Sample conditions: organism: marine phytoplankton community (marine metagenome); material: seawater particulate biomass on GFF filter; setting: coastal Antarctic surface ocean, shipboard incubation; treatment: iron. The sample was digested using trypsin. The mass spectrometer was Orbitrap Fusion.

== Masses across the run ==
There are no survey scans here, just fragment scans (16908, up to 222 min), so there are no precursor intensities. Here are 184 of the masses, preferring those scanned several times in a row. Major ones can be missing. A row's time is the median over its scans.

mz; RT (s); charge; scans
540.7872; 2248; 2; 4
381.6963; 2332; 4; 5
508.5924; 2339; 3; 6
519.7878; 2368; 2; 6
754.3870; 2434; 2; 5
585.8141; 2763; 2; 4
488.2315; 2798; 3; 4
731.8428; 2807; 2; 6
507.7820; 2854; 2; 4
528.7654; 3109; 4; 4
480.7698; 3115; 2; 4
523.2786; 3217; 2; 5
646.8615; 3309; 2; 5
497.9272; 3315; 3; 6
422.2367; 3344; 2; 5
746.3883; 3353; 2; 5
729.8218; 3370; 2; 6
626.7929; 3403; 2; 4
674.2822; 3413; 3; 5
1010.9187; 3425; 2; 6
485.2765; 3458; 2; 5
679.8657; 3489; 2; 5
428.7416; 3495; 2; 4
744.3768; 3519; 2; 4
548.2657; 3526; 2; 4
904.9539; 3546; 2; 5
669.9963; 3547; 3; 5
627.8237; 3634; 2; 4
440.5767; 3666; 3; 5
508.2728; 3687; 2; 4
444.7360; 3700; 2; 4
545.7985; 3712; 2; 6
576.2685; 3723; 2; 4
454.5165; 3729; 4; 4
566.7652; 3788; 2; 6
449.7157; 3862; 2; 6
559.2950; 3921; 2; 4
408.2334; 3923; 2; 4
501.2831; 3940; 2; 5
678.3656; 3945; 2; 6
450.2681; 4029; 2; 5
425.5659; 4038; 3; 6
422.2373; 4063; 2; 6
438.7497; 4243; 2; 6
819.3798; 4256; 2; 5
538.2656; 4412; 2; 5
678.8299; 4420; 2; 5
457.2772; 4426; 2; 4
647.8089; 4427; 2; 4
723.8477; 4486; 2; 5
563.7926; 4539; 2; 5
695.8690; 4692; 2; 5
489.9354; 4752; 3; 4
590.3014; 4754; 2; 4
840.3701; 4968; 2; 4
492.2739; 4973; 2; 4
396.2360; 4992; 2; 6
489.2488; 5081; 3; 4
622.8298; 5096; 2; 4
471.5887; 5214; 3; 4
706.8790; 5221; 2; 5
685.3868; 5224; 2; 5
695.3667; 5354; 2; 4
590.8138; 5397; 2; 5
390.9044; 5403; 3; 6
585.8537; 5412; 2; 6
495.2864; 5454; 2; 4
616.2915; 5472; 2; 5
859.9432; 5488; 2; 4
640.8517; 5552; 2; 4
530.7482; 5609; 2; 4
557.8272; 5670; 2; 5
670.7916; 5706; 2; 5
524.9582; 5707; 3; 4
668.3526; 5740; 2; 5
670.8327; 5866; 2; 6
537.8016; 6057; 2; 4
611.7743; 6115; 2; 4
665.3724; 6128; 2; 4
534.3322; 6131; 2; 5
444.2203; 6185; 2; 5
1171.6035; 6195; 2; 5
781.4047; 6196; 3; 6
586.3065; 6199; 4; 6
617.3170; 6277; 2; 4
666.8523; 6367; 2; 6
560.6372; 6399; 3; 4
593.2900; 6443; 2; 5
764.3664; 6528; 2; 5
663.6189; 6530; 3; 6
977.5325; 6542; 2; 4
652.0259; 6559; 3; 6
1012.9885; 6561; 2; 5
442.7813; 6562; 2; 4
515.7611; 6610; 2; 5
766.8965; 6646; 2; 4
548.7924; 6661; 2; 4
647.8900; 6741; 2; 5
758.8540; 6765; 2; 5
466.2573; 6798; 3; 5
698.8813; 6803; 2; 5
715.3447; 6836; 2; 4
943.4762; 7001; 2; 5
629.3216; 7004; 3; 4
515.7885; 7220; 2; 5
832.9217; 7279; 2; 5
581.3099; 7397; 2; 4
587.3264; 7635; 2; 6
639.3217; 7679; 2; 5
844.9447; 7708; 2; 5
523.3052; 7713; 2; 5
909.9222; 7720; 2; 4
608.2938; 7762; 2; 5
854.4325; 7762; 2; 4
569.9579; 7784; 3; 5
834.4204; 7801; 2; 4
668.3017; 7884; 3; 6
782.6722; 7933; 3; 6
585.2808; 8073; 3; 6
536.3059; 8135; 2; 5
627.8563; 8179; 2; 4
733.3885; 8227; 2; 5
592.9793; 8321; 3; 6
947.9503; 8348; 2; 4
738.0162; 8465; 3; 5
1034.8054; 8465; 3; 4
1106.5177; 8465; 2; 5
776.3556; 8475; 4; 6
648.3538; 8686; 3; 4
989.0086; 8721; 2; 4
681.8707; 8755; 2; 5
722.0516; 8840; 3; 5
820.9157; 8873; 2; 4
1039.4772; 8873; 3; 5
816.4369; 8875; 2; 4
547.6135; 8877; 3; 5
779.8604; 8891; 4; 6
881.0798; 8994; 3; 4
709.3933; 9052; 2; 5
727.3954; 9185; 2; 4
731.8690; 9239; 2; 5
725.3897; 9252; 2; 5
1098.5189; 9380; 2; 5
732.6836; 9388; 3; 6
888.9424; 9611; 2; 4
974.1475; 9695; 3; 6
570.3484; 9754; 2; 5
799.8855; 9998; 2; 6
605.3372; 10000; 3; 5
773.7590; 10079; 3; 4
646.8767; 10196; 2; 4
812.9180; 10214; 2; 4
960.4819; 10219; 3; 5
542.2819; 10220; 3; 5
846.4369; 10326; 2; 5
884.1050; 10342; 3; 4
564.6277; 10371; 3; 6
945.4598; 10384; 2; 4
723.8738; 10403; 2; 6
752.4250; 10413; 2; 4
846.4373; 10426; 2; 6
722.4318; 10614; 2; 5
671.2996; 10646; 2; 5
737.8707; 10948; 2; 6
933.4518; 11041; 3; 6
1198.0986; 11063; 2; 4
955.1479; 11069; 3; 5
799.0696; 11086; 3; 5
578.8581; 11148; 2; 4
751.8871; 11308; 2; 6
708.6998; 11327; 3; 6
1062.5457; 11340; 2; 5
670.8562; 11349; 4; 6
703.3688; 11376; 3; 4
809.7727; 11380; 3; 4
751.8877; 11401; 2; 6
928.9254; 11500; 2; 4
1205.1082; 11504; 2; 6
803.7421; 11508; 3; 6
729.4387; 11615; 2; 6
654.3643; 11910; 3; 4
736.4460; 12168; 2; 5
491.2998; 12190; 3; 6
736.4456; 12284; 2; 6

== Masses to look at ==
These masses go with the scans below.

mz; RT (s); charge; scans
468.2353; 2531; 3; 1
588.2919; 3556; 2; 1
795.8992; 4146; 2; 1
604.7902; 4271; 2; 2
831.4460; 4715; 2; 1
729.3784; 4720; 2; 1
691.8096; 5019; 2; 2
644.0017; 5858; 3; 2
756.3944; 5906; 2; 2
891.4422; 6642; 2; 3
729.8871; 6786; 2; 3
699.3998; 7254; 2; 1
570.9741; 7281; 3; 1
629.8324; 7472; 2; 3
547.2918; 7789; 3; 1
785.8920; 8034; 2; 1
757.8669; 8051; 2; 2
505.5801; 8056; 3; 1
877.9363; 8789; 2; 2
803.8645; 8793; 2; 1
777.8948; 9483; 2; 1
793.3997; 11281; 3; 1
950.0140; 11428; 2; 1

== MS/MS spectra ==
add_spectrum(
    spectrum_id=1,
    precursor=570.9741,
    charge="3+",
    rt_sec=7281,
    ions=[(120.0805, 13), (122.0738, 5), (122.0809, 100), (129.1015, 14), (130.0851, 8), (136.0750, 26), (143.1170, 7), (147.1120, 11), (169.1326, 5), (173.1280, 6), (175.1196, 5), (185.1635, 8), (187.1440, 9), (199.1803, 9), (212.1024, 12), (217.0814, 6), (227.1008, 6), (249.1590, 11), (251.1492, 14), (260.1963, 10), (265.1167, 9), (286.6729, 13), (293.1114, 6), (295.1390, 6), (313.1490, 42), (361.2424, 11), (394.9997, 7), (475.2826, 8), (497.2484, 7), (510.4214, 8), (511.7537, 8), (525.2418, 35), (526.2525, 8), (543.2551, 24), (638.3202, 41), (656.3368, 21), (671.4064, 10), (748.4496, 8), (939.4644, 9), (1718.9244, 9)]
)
Peak identities: 129.1015 [y1-H2O], 130.0851 [y1-NH3], 136.0750 [Y immonium], 147.1120 [y1], 212.1024 [int PN], 217.0814 [int DT], 251.1492 [int LH], 260.1963 [y2], 265.1167 [a2], 286.6729 [y5^2], 293.1114 [b2], 295.1390 [int PNT-H2O], 313.1490 [int PNT], 361.2424 [y3], 475.2826 [y4], 511.7537 [b9-H2O^2], 525.2418 [b4-H2O], 543.2551 [b4], 638.3202 [b5-H2O], 656.3368 [b5], 671.4064 [y6], 939.4644 [b8]
Suggested sequence: EYLHLPADTVPNTLK
Estimated confidence: firm, 99%
Close rivals: none

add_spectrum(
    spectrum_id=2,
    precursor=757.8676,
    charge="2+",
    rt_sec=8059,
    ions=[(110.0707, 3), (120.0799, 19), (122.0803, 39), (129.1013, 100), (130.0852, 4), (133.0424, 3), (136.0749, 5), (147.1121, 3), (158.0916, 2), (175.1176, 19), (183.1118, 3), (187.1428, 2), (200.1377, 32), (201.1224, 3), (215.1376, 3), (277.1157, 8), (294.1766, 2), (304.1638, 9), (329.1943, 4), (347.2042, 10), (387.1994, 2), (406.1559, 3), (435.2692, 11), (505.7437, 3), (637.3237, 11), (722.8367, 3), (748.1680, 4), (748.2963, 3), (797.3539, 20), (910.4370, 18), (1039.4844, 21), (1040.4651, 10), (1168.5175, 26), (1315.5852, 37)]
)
Peak identities: 120.0799 [F immonium], 133.0424 [C(cam) immonium], 158.0916 [y1-NH3], 175.1176 [y1], 183.1118 [b2-NH3], 200.1377 [b2], 277.1157 [int FE], 329.1943 [b3-H2O], 347.2042 [b3], 406.1559 [int FEE], 435.2692 [y3], 637.3237 [y5], 797.3539 [y6], 910.4370 [y7], 1039.4844 [y8], 1168.5175 [y9], 1315.5852 [y10]
Suggested sequence: AKFEELC(cam)SDLFR
Estimated confidence: firm, 99%
Close rivals: none

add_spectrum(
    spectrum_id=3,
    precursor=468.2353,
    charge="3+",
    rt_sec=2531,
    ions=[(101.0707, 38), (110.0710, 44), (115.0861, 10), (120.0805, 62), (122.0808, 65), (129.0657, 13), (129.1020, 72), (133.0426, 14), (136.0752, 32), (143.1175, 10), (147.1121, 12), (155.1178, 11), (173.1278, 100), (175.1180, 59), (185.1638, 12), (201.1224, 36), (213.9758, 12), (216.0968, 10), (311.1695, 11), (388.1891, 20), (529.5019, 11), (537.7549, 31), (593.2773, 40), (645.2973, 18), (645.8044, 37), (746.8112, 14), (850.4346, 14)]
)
Peak identities: nothing assigned
Suggested sequence: none found

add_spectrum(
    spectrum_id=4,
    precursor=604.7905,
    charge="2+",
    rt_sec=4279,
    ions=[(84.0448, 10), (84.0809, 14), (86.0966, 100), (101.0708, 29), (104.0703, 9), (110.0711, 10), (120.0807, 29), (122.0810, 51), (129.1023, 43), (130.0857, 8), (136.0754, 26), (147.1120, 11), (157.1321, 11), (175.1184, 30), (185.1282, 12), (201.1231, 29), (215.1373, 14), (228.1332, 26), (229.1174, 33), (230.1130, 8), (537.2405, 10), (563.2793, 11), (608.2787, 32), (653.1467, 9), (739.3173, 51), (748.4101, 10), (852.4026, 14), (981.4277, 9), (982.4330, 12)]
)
Peak identities: 84.0448 [E-H2O immonium], 86.0966 [L/I immonium], 101.0708 [a2], 175.1184 [y1], 201.1231 [int VE-CO], 228.1332 [b3], 229.1174 [int VE], 537.2405 [y4], 608.2787 [y5], 739.3173 [y6], 852.4026 [y7]
Suggested sequence: GAVEIMASTC(pam)R
Estimated confidence: fair, 70%
Close rivals: none

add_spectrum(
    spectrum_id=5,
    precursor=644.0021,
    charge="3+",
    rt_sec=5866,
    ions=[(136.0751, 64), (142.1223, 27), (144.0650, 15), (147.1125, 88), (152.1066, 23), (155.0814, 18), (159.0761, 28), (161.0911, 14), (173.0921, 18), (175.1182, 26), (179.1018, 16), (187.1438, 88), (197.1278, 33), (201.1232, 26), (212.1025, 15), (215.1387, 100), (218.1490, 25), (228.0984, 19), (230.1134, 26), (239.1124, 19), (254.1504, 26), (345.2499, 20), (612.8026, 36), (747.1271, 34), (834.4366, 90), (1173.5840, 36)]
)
Peak identities: nothing assigned
Suggested sequence: unknown

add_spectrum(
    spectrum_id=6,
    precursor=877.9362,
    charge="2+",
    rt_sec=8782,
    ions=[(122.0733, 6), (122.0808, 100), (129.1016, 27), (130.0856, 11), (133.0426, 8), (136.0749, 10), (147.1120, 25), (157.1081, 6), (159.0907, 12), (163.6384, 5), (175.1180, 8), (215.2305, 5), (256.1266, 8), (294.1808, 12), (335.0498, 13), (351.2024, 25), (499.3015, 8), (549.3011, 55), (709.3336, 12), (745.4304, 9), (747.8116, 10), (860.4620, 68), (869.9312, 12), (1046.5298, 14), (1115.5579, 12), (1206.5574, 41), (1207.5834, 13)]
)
Peak identities: 129.1016 [y1-H2O], 130.0856 [y1-NH3], 133.0426 [C(cam) immonium], 147.1120 [y1], 159.0907 [W immonium], 256.1266 [int PTG], 294.1808 [y2], 351.2024 [y3], 499.3015 [b4], 549.3011 [y5], 709.3336 [y6], 745.4304 [b6], 860.4620 [b7], 1046.5298 [b8], 1206.5574 [b9]
Suggested sequence: RTIQFVDWC(cam)PTGFK
Estimated confidence: good, 90%
Close rivals: none

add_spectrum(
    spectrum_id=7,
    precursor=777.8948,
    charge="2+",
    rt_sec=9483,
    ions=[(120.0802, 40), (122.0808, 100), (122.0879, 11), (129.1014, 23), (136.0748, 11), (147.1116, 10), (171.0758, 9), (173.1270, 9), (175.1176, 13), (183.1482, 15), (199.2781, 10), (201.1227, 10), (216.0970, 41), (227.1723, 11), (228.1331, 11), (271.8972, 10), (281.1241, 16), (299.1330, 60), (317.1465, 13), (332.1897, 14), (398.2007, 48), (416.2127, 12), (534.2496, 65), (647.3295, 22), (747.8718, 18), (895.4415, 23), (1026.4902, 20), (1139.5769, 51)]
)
Peak identities: 120.0802 [F immonium], 129.1014 [y1-H2O], 147.1116 [y1], 173.1270 [int TV-CO], 201.1227 [int TV], 216.0970 [b2], 299.1330 [b3-H2O], 317.1465 [b3], 332.1897 [y3], 398.2007 [b4-H2O], 416.2127 [b4], 534.2496 [y5], 647.3295 [y6], 895.4415 [y8], 1026.4902 [y9], 1139.5769 [y10]
Suggested sequence: NTTVLMTFISDQGK
Estimated confidence: firm, 99%
Close rivals: none

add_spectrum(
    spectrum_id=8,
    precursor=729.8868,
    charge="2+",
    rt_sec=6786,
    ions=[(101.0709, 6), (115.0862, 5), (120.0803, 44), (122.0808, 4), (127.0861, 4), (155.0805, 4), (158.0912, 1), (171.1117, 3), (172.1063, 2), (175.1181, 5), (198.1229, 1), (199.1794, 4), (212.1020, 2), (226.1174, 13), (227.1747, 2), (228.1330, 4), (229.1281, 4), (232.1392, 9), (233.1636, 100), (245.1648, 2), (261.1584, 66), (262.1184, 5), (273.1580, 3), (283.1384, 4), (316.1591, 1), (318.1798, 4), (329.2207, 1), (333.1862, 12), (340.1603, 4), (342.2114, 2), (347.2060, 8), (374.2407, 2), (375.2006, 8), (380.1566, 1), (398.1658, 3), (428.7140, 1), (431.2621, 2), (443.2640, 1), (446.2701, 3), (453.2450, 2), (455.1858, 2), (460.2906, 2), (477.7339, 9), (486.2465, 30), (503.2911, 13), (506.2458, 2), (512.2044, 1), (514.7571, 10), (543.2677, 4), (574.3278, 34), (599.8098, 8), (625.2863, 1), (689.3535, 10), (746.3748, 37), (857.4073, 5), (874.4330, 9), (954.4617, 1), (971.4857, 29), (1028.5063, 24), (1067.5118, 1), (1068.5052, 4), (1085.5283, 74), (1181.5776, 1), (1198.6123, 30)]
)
Peak identities: 101.0709 [Q immonium], 120.0803 [F immonium], 127.0861 [int GP-CO], 155.0805 [int GP], 158.0912 [y1-NH3], 171.1117 [int IG], 175.1181 [y1], 198.1229 [int PQ-CO], 199.1794 [int II-CO], 212.1020 [int GGP], 226.1174 [int PQ], 227.1747 [int II], 228.1330 [int IGG], 232.1392 [y2], 233.1636 [a2], 261.1584 [b2], 283.1384 [int GPQ], 316.1591 [y3-NH3], 333.1862 [y3], 340.1603 [int GGPQ], 374.2407 [b3], 398.1658 [int PQGD], 428.7140 [y9-H2O^2], 431.2621 [b4], 446.2701 [y4], 477.7339 [y10-NH3^2], 486.2465 [y10^2], 503.2911 [y5], 506.2458 [y11-NH3^2], 514.7571 [y11^2], 543.2677 [y12^2], 574.3278 [y6], 599.8098 [y13^2], 689.3535 [y7], 746.3748 [y8], 857.4073 [y9-NH3], 874.4330 [y9], 954.4617 [y10-NH3], 971.4857 [y10], 1028.5063 [y11], 1067.5118 [y12-H2O], 1068.5052 [y12-NH3], 1085.5283 [y12], 1181.5776 [y13-NH3], 1198.6123 [y13]
Suggested sequence: FIIGGPQGDAGLTGR
Estimated confidence: firm, 99%
Close rivals: none

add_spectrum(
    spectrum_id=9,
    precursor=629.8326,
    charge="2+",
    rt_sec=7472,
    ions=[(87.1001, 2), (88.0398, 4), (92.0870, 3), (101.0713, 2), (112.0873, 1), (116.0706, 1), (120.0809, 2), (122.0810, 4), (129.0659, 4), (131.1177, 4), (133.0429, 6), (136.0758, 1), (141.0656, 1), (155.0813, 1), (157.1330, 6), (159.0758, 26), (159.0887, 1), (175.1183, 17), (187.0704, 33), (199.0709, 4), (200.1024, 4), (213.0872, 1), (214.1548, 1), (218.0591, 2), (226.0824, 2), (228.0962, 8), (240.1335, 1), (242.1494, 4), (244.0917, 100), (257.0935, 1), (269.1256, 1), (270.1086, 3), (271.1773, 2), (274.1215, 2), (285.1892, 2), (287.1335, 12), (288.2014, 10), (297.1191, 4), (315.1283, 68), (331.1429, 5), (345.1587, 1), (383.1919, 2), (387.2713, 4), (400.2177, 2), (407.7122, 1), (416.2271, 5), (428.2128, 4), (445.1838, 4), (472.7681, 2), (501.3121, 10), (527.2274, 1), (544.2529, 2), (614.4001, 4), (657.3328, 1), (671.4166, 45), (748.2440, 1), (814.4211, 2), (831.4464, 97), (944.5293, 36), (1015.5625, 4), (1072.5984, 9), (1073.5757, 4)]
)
Peak identities: 88.0398 [a1], 101.0713 [int AG-CO], 112.0873 [R-NH3 immonium], 129.0659 [int AG], 133.0429 [C(cam) immonium], 159.0758 [a2], 175.1183 [y1], 187.0704 [b2], 200.1024 [int AGA], 218.0591 [int C(cam)G], 226.0824 [b3-H2O], 242.1494 [int GAI], 244.0917 [b3], 271.1773 [y2-NH3], 274.1215 [int IC(cam)], 287.1335 [a4], 288.2014 [y2], 297.1191 [b4-H2O], 315.1283 [b4], 331.1429 [int IC(cam)G], 345.1587 [int AIC(cam)], 387.2713 [y3], 400.2177 [a5], 407.7122 [y7-NH3^2], 416.2271 [y7^2], 428.2128 [b5], 445.1838 [int C(cam)GLN], 472.7681 [y8^2], 501.3121 [y4], 614.4001 [y5], 671.4166 [y6], 814.4211 [y7-NH3], 831.4464 [y7], 944.5293 [y8], 1015.5625 [y9]
Suggested sequence: DAGAIC(cam)GLNVLR
Estimated confidence: firm, 99%
Close rivals: none

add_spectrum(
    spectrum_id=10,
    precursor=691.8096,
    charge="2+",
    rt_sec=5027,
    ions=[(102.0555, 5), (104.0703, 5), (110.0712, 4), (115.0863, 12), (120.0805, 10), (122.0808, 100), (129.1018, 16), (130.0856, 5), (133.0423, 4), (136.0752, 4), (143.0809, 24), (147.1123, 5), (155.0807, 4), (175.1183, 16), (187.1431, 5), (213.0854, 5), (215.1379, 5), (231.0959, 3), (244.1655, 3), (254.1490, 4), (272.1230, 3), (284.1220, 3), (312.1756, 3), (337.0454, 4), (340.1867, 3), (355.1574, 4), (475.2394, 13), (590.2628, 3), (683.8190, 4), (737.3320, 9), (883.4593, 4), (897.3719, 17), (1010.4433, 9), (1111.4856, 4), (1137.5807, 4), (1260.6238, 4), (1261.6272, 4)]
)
Peak identities: 102.0555 [E immonium], 110.0712 [H immonium], 115.0863 [a2], 120.0805 [F immonium], 133.0423 [C(cam) immonium], 136.0752 [Y immonium], 143.0809 [b2], 175.1183 [y1], 187.1431 [int TL-CO], 213.0854 [int ET-H2O], 215.1379 [int TL], 231.0959 [int ET], 272.1230 [b3], 312.1756 [y2], 355.1574 [b4-H2O], 475.2394 [y3], 590.2628 [y4], 737.3320 [y5], 897.3719 [y6], 1010.4433 [y7], 1111.4856 [y8]
Suggested sequence: AAETLC(cam)FDYHR
Estimated confidence: firm, 99%
Close rivals: none

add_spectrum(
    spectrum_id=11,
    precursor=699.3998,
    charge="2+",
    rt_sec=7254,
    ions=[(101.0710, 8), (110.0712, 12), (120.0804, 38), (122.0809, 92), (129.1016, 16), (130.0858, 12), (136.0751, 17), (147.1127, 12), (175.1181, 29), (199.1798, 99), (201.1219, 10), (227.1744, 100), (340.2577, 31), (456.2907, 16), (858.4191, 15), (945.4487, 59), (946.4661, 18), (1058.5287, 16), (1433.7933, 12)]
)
Peak identities: 175.1181 [y1], 199.1798 [a2], 201.1219 [int IS], 227.1744 [b2], 340.2577 [b3], 456.2907 [y4], 858.4191 [y7], 945.4487 [y8], 1058.5287 [y9]
Suggested sequence: LILISNNC(pam)PALR
Estimated confidence: fair, 70%
Close rivals: none

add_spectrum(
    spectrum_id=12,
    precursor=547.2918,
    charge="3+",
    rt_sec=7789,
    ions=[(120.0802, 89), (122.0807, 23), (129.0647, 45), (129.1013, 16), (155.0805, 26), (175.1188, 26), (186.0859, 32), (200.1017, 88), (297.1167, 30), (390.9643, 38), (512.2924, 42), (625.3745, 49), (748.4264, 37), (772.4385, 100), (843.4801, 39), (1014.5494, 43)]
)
Peak identities: 120.0802 [F immonium], 129.0647 [b2], 175.1188 [y1], 186.0859 [int QG], 200.1017 [b3], 512.2924 [y4], 625.3745 [y5], 772.4385 [y6], 843.4801 [y7], 1014.5494 [y9]
Suggested sequence: GAAQGAGLGNAFLSHIR
Estimated confidence: firm, 99%
Close rivals: none

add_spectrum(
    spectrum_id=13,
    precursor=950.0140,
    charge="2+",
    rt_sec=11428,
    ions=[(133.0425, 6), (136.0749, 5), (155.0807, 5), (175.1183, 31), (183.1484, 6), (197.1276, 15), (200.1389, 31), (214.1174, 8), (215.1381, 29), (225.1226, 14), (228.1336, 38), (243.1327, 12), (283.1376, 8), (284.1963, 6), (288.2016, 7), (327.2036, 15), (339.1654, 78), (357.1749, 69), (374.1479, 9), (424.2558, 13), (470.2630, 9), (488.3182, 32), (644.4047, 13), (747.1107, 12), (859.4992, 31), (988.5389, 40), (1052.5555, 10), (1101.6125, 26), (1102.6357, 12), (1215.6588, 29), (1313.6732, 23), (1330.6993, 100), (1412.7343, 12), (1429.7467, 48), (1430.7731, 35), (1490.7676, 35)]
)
Peak identities: 175.1183 [y1], 200.1389 [int IN-CO], 215.1381 [a2], 225.1226 [b2-H2O], 228.1336 [int IN], 243.1327 [b2], 288.2016 [y2], 327.2036 [int NLV], 339.1654 [b3-H2O], 357.1749 [b3], 470.2630 [b4], 488.3182 [y4], 644.4047 [y6], 859.4992 [y8], 988.5389 [y9], 1101.6125 [y10], 1215.6588 [y11], 1313.6732 [y12-NH3], 1330.6993 [y12], 1412.7343 [y13-NH3], 1429.7467 [y13]
Suggested sequence: EINLVDNLENTGVSLIR
Estimated confidence: firm, 99%
Close rivals: none

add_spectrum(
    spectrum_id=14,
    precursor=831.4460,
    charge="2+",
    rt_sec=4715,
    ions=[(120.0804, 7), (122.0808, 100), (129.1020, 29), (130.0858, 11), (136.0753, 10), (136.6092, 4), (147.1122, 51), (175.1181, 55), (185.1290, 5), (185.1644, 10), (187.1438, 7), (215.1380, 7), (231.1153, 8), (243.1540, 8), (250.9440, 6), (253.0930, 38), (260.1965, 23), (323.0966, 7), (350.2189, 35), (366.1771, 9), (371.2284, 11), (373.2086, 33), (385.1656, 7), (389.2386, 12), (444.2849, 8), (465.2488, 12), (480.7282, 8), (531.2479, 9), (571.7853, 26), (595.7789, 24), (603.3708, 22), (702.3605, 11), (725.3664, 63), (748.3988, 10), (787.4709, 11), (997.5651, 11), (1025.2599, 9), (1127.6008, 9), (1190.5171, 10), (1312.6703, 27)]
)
Peak identities: 129.1020 [y1-H2O], 130.0858 [y1-NH3], 147.1122 [y1], 185.1644 [a2], 187.1438 [int TI-CO], 215.1380 [int TI], 253.0930 [int HD], 260.1965 [y2], 350.2189 [b3], 366.1771 [int LHD], 371.2284 [y3-H2O], 389.2386 [y3], 465.2488 [b4], 480.7282 [b9^2], 571.7853 [b11-H2O^2], 603.3708 [y5], 725.3664 [y13^2], 997.5651 [y9], 1312.6703 [y12]
Suggested sequence: VLHDAEGHTVTIELK
Estimated confidence: firm, 99%
Close rivals: none

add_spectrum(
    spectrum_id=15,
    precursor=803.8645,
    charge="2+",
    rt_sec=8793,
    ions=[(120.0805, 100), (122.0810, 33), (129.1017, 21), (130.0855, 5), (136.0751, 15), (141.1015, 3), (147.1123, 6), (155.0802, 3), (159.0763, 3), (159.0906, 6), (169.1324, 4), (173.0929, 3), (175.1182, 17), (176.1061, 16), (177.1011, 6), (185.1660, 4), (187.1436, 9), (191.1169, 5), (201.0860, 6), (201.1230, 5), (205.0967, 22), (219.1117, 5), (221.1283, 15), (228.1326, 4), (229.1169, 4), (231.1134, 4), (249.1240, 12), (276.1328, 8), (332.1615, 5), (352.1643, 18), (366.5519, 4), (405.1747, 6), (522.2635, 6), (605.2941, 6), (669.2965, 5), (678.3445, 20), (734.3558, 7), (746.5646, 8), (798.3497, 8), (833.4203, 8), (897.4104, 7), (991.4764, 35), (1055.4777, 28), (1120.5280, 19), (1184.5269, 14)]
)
Peak identities: 120.0805 [F immonium], 159.0763 [int GT], 173.0929 [int AE-CO], 175.1182 [y1], 177.1011 [a2], 191.1169 [int FA-CO], 201.0860 [int AE], 201.1230 [int TV], 205.0967 [b2], 219.1117 [int FA], 229.1169 [int VE], 276.1328 [int GFA], 352.1643 [b3], 405.1747 [int GFAE], 522.2635 [y4], 669.2965 [y5], 798.3497 [y6], 897.4104 [y7], 991.4764 [y9-CH4SO], 1055.4777 [y9], 1120.5280 [y10-CH4SO], 1184.5269 [y10]
Suggested sequence: FGFAEGTVEM(ox)FAER
Estimated confidence: firm, 99%
Close rivals: none

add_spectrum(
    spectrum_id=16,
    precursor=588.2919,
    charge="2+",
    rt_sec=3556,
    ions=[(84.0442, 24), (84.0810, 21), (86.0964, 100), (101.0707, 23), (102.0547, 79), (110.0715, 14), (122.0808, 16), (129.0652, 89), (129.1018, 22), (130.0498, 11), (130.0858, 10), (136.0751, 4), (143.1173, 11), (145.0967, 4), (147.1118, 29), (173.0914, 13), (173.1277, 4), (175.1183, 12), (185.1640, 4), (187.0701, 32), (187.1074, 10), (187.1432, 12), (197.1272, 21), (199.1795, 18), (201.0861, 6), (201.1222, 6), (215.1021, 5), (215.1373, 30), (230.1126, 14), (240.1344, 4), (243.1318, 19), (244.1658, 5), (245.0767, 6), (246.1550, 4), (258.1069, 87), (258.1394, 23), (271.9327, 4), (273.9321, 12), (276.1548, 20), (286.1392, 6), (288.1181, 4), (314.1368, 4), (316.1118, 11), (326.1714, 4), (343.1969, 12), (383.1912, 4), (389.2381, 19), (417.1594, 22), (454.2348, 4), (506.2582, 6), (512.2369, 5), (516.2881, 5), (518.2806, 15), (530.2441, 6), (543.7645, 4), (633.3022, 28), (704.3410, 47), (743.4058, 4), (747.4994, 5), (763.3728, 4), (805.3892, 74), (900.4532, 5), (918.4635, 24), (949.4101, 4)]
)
Peak identities: 84.0442 [E-H2O immonium], 84.0810 [K-NH3 immonium], 86.0964 [L/I immonium], 101.0707 [a2], 102.0547 [E immonium], 129.0652 [b2], 129.1018 [y1-H2O], 130.0858 [y1-NH3], 145.0967 [int TA-CO], 147.1118 [y1], 173.0914 [int TA], 187.0701 [int GE], 187.1432 [int LT-CO], 197.1272 [int LT-H2O], 215.1373 [int LT], 230.1126 [a3], 243.1318 [int EL], 245.0767 [int DE], 258.1069 [b3], 258.1394 [y2-H2O], 276.1548 [y2], 288.1181 [int TAD], 316.1118 [int ADE], 389.2381 [y3], 417.1594 [int TADE], 518.2806 [y4], 543.7645 [y10-H2O^2], 633.3022 [y5], 704.3410 [y6], 805.3892 [y7], 900.4532 [y8-H2O], 918.4635 [y8]
Suggested sequence: AGELTADEIEK
Estimated confidence: firm, 99%
Close rivals: none

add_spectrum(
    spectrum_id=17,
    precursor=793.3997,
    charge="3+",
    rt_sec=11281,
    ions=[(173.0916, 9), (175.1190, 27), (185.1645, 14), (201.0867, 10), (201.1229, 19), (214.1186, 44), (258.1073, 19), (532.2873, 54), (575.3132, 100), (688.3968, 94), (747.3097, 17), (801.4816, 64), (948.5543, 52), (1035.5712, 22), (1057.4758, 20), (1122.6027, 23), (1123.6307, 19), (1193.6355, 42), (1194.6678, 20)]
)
Peak identities: 173.0916 [int AE-CO], 175.1190 [y1], 201.0867 [int AE], 201.1229 [int LS], 214.1186 [b3], 258.1073 [int DAA], 575.3132 [y5], 688.3968 [y6], 801.4816 [y7], 948.5543 [y8], 1035.5712 [y9], 1057.4758 [b11], 1122.6027 [y10], 1193.6355 [y11]
Suggested sequence: AAAEDAAKEEAQASSFILSELAR
Estimated confidence: good, 90%
Close rivals: none

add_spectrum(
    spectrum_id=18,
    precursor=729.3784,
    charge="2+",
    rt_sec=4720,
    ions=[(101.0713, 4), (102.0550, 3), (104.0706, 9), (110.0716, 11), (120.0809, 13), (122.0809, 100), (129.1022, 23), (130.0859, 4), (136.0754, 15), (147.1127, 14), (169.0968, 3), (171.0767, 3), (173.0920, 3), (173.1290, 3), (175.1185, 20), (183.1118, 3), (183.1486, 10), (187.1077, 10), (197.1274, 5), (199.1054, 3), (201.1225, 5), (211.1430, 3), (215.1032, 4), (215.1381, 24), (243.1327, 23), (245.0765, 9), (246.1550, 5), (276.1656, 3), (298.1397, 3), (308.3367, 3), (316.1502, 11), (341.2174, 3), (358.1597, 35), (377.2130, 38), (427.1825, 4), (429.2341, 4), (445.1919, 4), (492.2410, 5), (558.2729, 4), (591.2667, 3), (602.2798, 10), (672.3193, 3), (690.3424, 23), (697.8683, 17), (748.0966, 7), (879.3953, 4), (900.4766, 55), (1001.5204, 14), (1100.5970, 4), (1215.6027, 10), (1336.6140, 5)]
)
Peak identities: nothing assigned
Suggested sequence: no peptide assigned

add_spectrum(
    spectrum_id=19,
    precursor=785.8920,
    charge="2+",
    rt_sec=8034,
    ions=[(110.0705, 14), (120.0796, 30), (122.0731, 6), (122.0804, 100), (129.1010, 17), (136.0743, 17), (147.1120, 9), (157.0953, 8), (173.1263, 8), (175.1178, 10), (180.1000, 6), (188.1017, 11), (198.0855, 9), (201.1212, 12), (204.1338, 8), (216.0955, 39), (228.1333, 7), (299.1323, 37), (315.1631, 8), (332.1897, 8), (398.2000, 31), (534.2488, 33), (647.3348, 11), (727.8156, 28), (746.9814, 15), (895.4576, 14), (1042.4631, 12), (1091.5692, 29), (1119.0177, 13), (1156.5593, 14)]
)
Compared with scan 7, this peptide measures about 15.99 Da heavier. Recurring here: scan 7's b2, y1, y3, y5, y6 and y8. Moved by the same mass: that scan's y9 to 1042.4631.
Peak identities: 120.0796 [F immonium], 129.1010 [y1-H2O], 147.1120 [y1], 173.1263 [int TV-CO], 188.1017 [a2], 198.0855 [b2-H2O], 201.1212 [int TV], 204.1338 [y2], 216.0955 [b2], 299.1323 [b3-H2O], 315.1631 [y3-NH3], 332.1897 [y3], 398.2000 [b4-H2O], 534.2488 [y5], 647.3348 [y6], 895.4576 [y8], 1042.4631 [y9], 1091.5692 [y10-CH4SO]
Suggested sequence: NTTVLM(ox)TFISDQGK
Estimated confidence: firm, 99%
Close rivals: none

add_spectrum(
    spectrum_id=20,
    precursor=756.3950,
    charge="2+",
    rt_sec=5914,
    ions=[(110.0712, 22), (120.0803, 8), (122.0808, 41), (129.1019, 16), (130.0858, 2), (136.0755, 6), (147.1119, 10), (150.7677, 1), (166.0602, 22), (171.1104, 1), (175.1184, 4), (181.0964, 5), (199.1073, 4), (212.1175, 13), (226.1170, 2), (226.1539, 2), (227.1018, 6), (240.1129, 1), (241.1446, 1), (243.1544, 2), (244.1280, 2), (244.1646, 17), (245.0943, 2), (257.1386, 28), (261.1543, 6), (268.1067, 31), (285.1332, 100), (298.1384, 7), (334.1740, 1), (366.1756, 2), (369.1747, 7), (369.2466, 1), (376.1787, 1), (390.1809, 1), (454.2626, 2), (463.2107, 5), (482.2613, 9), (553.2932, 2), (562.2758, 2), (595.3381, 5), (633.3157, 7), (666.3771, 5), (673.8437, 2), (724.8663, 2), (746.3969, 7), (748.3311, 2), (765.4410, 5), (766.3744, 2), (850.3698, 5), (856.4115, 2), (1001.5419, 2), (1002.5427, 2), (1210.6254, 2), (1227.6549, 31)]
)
Peak identities: 110.0712 [H immonium], 120.0803 [F immonium], 129.1019 [y1-H2O], 130.0858 [y1-NH3], 147.1119 [y1], 171.1104 [int AV], 199.1073 [int PE-CO], 227.1018 [int PE], 244.1280 [y2-NH3], 257.1386 [a2], 261.1543 [y2], 285.1332 [b2], 298.1384 [int PEA], 369.1747 [int PEAA], 369.2466 [int AAII], 376.1787 [y3], 463.2107 [y4], 562.2758 [y5], 595.3381 [int PEAAII], 633.3157 [y6], 673.8437 [y13-H2O^2], 746.3969 [y7], 766.3744 [b7], 1001.5419 [y10], 1210.6254 [y12-NH3], 1227.6549 [y12]
Suggested sequence: FHPEAAIIAVSDNK
Estimated confidence: firm, 99%
Close rivals: none

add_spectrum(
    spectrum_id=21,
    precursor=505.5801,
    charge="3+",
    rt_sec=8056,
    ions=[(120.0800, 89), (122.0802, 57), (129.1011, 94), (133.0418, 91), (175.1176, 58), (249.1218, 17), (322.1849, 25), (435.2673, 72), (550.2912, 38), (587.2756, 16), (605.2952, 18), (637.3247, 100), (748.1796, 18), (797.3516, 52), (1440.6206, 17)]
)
The same neutral mass as scan 2, at another charge and at about the same time. The peaks in common include scan 2's y1, y3, y5 and y6.
Peak identities: 120.0800 [F immonium], 133.0418 [C(cam) immonium], 175.1176 [y1], 322.1849 [y2], 435.2673 [y3], 550.2912 [y4], 587.2756 [b5-H2O], 637.3247 [y5], 797.3516 [y6]
Suggested sequence: AKFEELC(cam)SDLFR
Estimated confidence: firm, 98%
Close rivals: none

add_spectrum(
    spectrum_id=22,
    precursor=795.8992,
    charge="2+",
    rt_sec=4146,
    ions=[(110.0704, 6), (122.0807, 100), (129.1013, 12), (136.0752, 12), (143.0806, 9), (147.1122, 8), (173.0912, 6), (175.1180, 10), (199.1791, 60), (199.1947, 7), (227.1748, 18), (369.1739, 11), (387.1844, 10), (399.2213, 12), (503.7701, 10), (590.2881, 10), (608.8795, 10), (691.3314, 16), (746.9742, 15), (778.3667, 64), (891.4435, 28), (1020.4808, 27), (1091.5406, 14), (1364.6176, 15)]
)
Peak identities: 129.1013 [y1-H2O], 147.1122 [y1], 173.0912 [int TA], 199.1791 [a2], 227.1748 [b2], 387.1844 [int LGDT], 399.2213 [b4], 590.2881 [y6], 691.3314 [y7], 778.3667 [y8], 1020.4808 [y10], 1091.5406 [y11], 1364.6176 [y14]
Suggested sequence: LLGDTAE(me)VSTGSGQNK
Estimated confidence: tentative, 55%
Close rivals: none

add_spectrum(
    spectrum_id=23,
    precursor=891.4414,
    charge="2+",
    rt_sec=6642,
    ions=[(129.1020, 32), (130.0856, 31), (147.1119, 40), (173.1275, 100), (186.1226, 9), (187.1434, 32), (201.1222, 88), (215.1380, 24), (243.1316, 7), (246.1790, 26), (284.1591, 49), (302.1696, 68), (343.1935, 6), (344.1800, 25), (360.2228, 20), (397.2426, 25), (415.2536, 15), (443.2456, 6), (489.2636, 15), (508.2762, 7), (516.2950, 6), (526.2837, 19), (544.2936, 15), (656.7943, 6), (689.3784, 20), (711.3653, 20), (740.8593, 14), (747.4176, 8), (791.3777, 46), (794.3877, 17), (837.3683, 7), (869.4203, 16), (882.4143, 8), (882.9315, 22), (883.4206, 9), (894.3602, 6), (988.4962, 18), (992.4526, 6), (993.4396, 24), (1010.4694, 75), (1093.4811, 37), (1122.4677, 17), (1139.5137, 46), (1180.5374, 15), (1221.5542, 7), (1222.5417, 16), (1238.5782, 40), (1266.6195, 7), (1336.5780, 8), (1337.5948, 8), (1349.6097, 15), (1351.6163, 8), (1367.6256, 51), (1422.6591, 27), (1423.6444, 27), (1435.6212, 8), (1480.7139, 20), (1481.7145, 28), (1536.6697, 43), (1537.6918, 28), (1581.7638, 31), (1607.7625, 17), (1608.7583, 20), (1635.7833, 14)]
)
Peak identities: 129.1020 [y1-H2O], 130.0856 [y1-NH3], 147.1119 [y1], 173.1275 [a2], 187.1434 [int TL-CO], 201.1222 [b2], 215.1380 [int TL], 243.1316 [int LE], 246.1790 [y2], 284.1591 [b3-H2O], 302.1696 [b3], 343.1935 [y3-NH3], 344.1800 [int TLE], 360.2228 [y3], 397.2426 [b4-H2O], 415.2536 [b4], 443.2456 [int VTLE], 489.2636 [y4], 526.2837 [b5-H2O], 544.2936 [b5], 689.3784 [y6], 740.8593 [y13^2], 791.3777 [y14^2], 794.3877 [b7], 882.9315 [precursor-NH3^2], 988.4962 [y9], 1093.4811 [b10], 1139.5137 [y10], 1180.5374 [b11], 1221.5542 [y11-NH3], 1238.5782 [y11], 1349.6097 [y12-H2O], 1367.6256 [y12], 1422.6591 [b13], 1480.7139 [y13], 1481.7145 [y13 isotope], 1581.7638 [y14], 1607.7625 [a15], 1608.7583 [a15 isotope], 1635.7833 [b15]
Suggested sequence: TVTLEVEPSDSIENVK with a sodium ion in place of a proton (+21.982 Da) (unlocalised)
Estimated confidence: good, 90%
Close rivals: none

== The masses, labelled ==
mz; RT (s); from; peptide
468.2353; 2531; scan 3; unassigned
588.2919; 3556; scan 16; AGELTADEIEK
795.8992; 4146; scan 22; LLGDTAE(me)VSTGSGQNK (uncertain)
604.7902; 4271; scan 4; GAVEIMASTC(pam)R (uncertain)
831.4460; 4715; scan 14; VLHDAEGHTVTIELK
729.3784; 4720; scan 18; unassigned
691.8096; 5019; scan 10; AAETLC(cam)FDYHR
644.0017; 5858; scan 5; unassigned
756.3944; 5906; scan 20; FHPEAAIIAVSDNK
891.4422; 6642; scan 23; TVTLEVEPSDSIENVK with a sodium ion in place of a proton (+21.982 Da); the site is not settled
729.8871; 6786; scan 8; FIIGGPQGDAGLTGR
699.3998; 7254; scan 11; LILISNNC(pam)PALR (uncertain)
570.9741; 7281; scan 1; EYLHLPADTVPNTLK
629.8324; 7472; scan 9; DAGAIC(cam)GLNVLR
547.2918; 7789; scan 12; GAAQGAGLGNAFLSHIR
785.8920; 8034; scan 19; NTTVLM(ox)TFISDQGK
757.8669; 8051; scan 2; AKFEELC(cam)SDLFR
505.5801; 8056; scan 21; AKFEELC(cam)SDLFR
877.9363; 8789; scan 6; RTIQFVDWC(cam)PTGFK
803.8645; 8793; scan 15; FGFAEGTVEM(ox)FAER
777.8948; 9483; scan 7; NTTVLMTFISDQGK
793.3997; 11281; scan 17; AAAEDAAKEEAQASSFILSELAR
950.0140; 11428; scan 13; EINLVDNLENTGVSLIR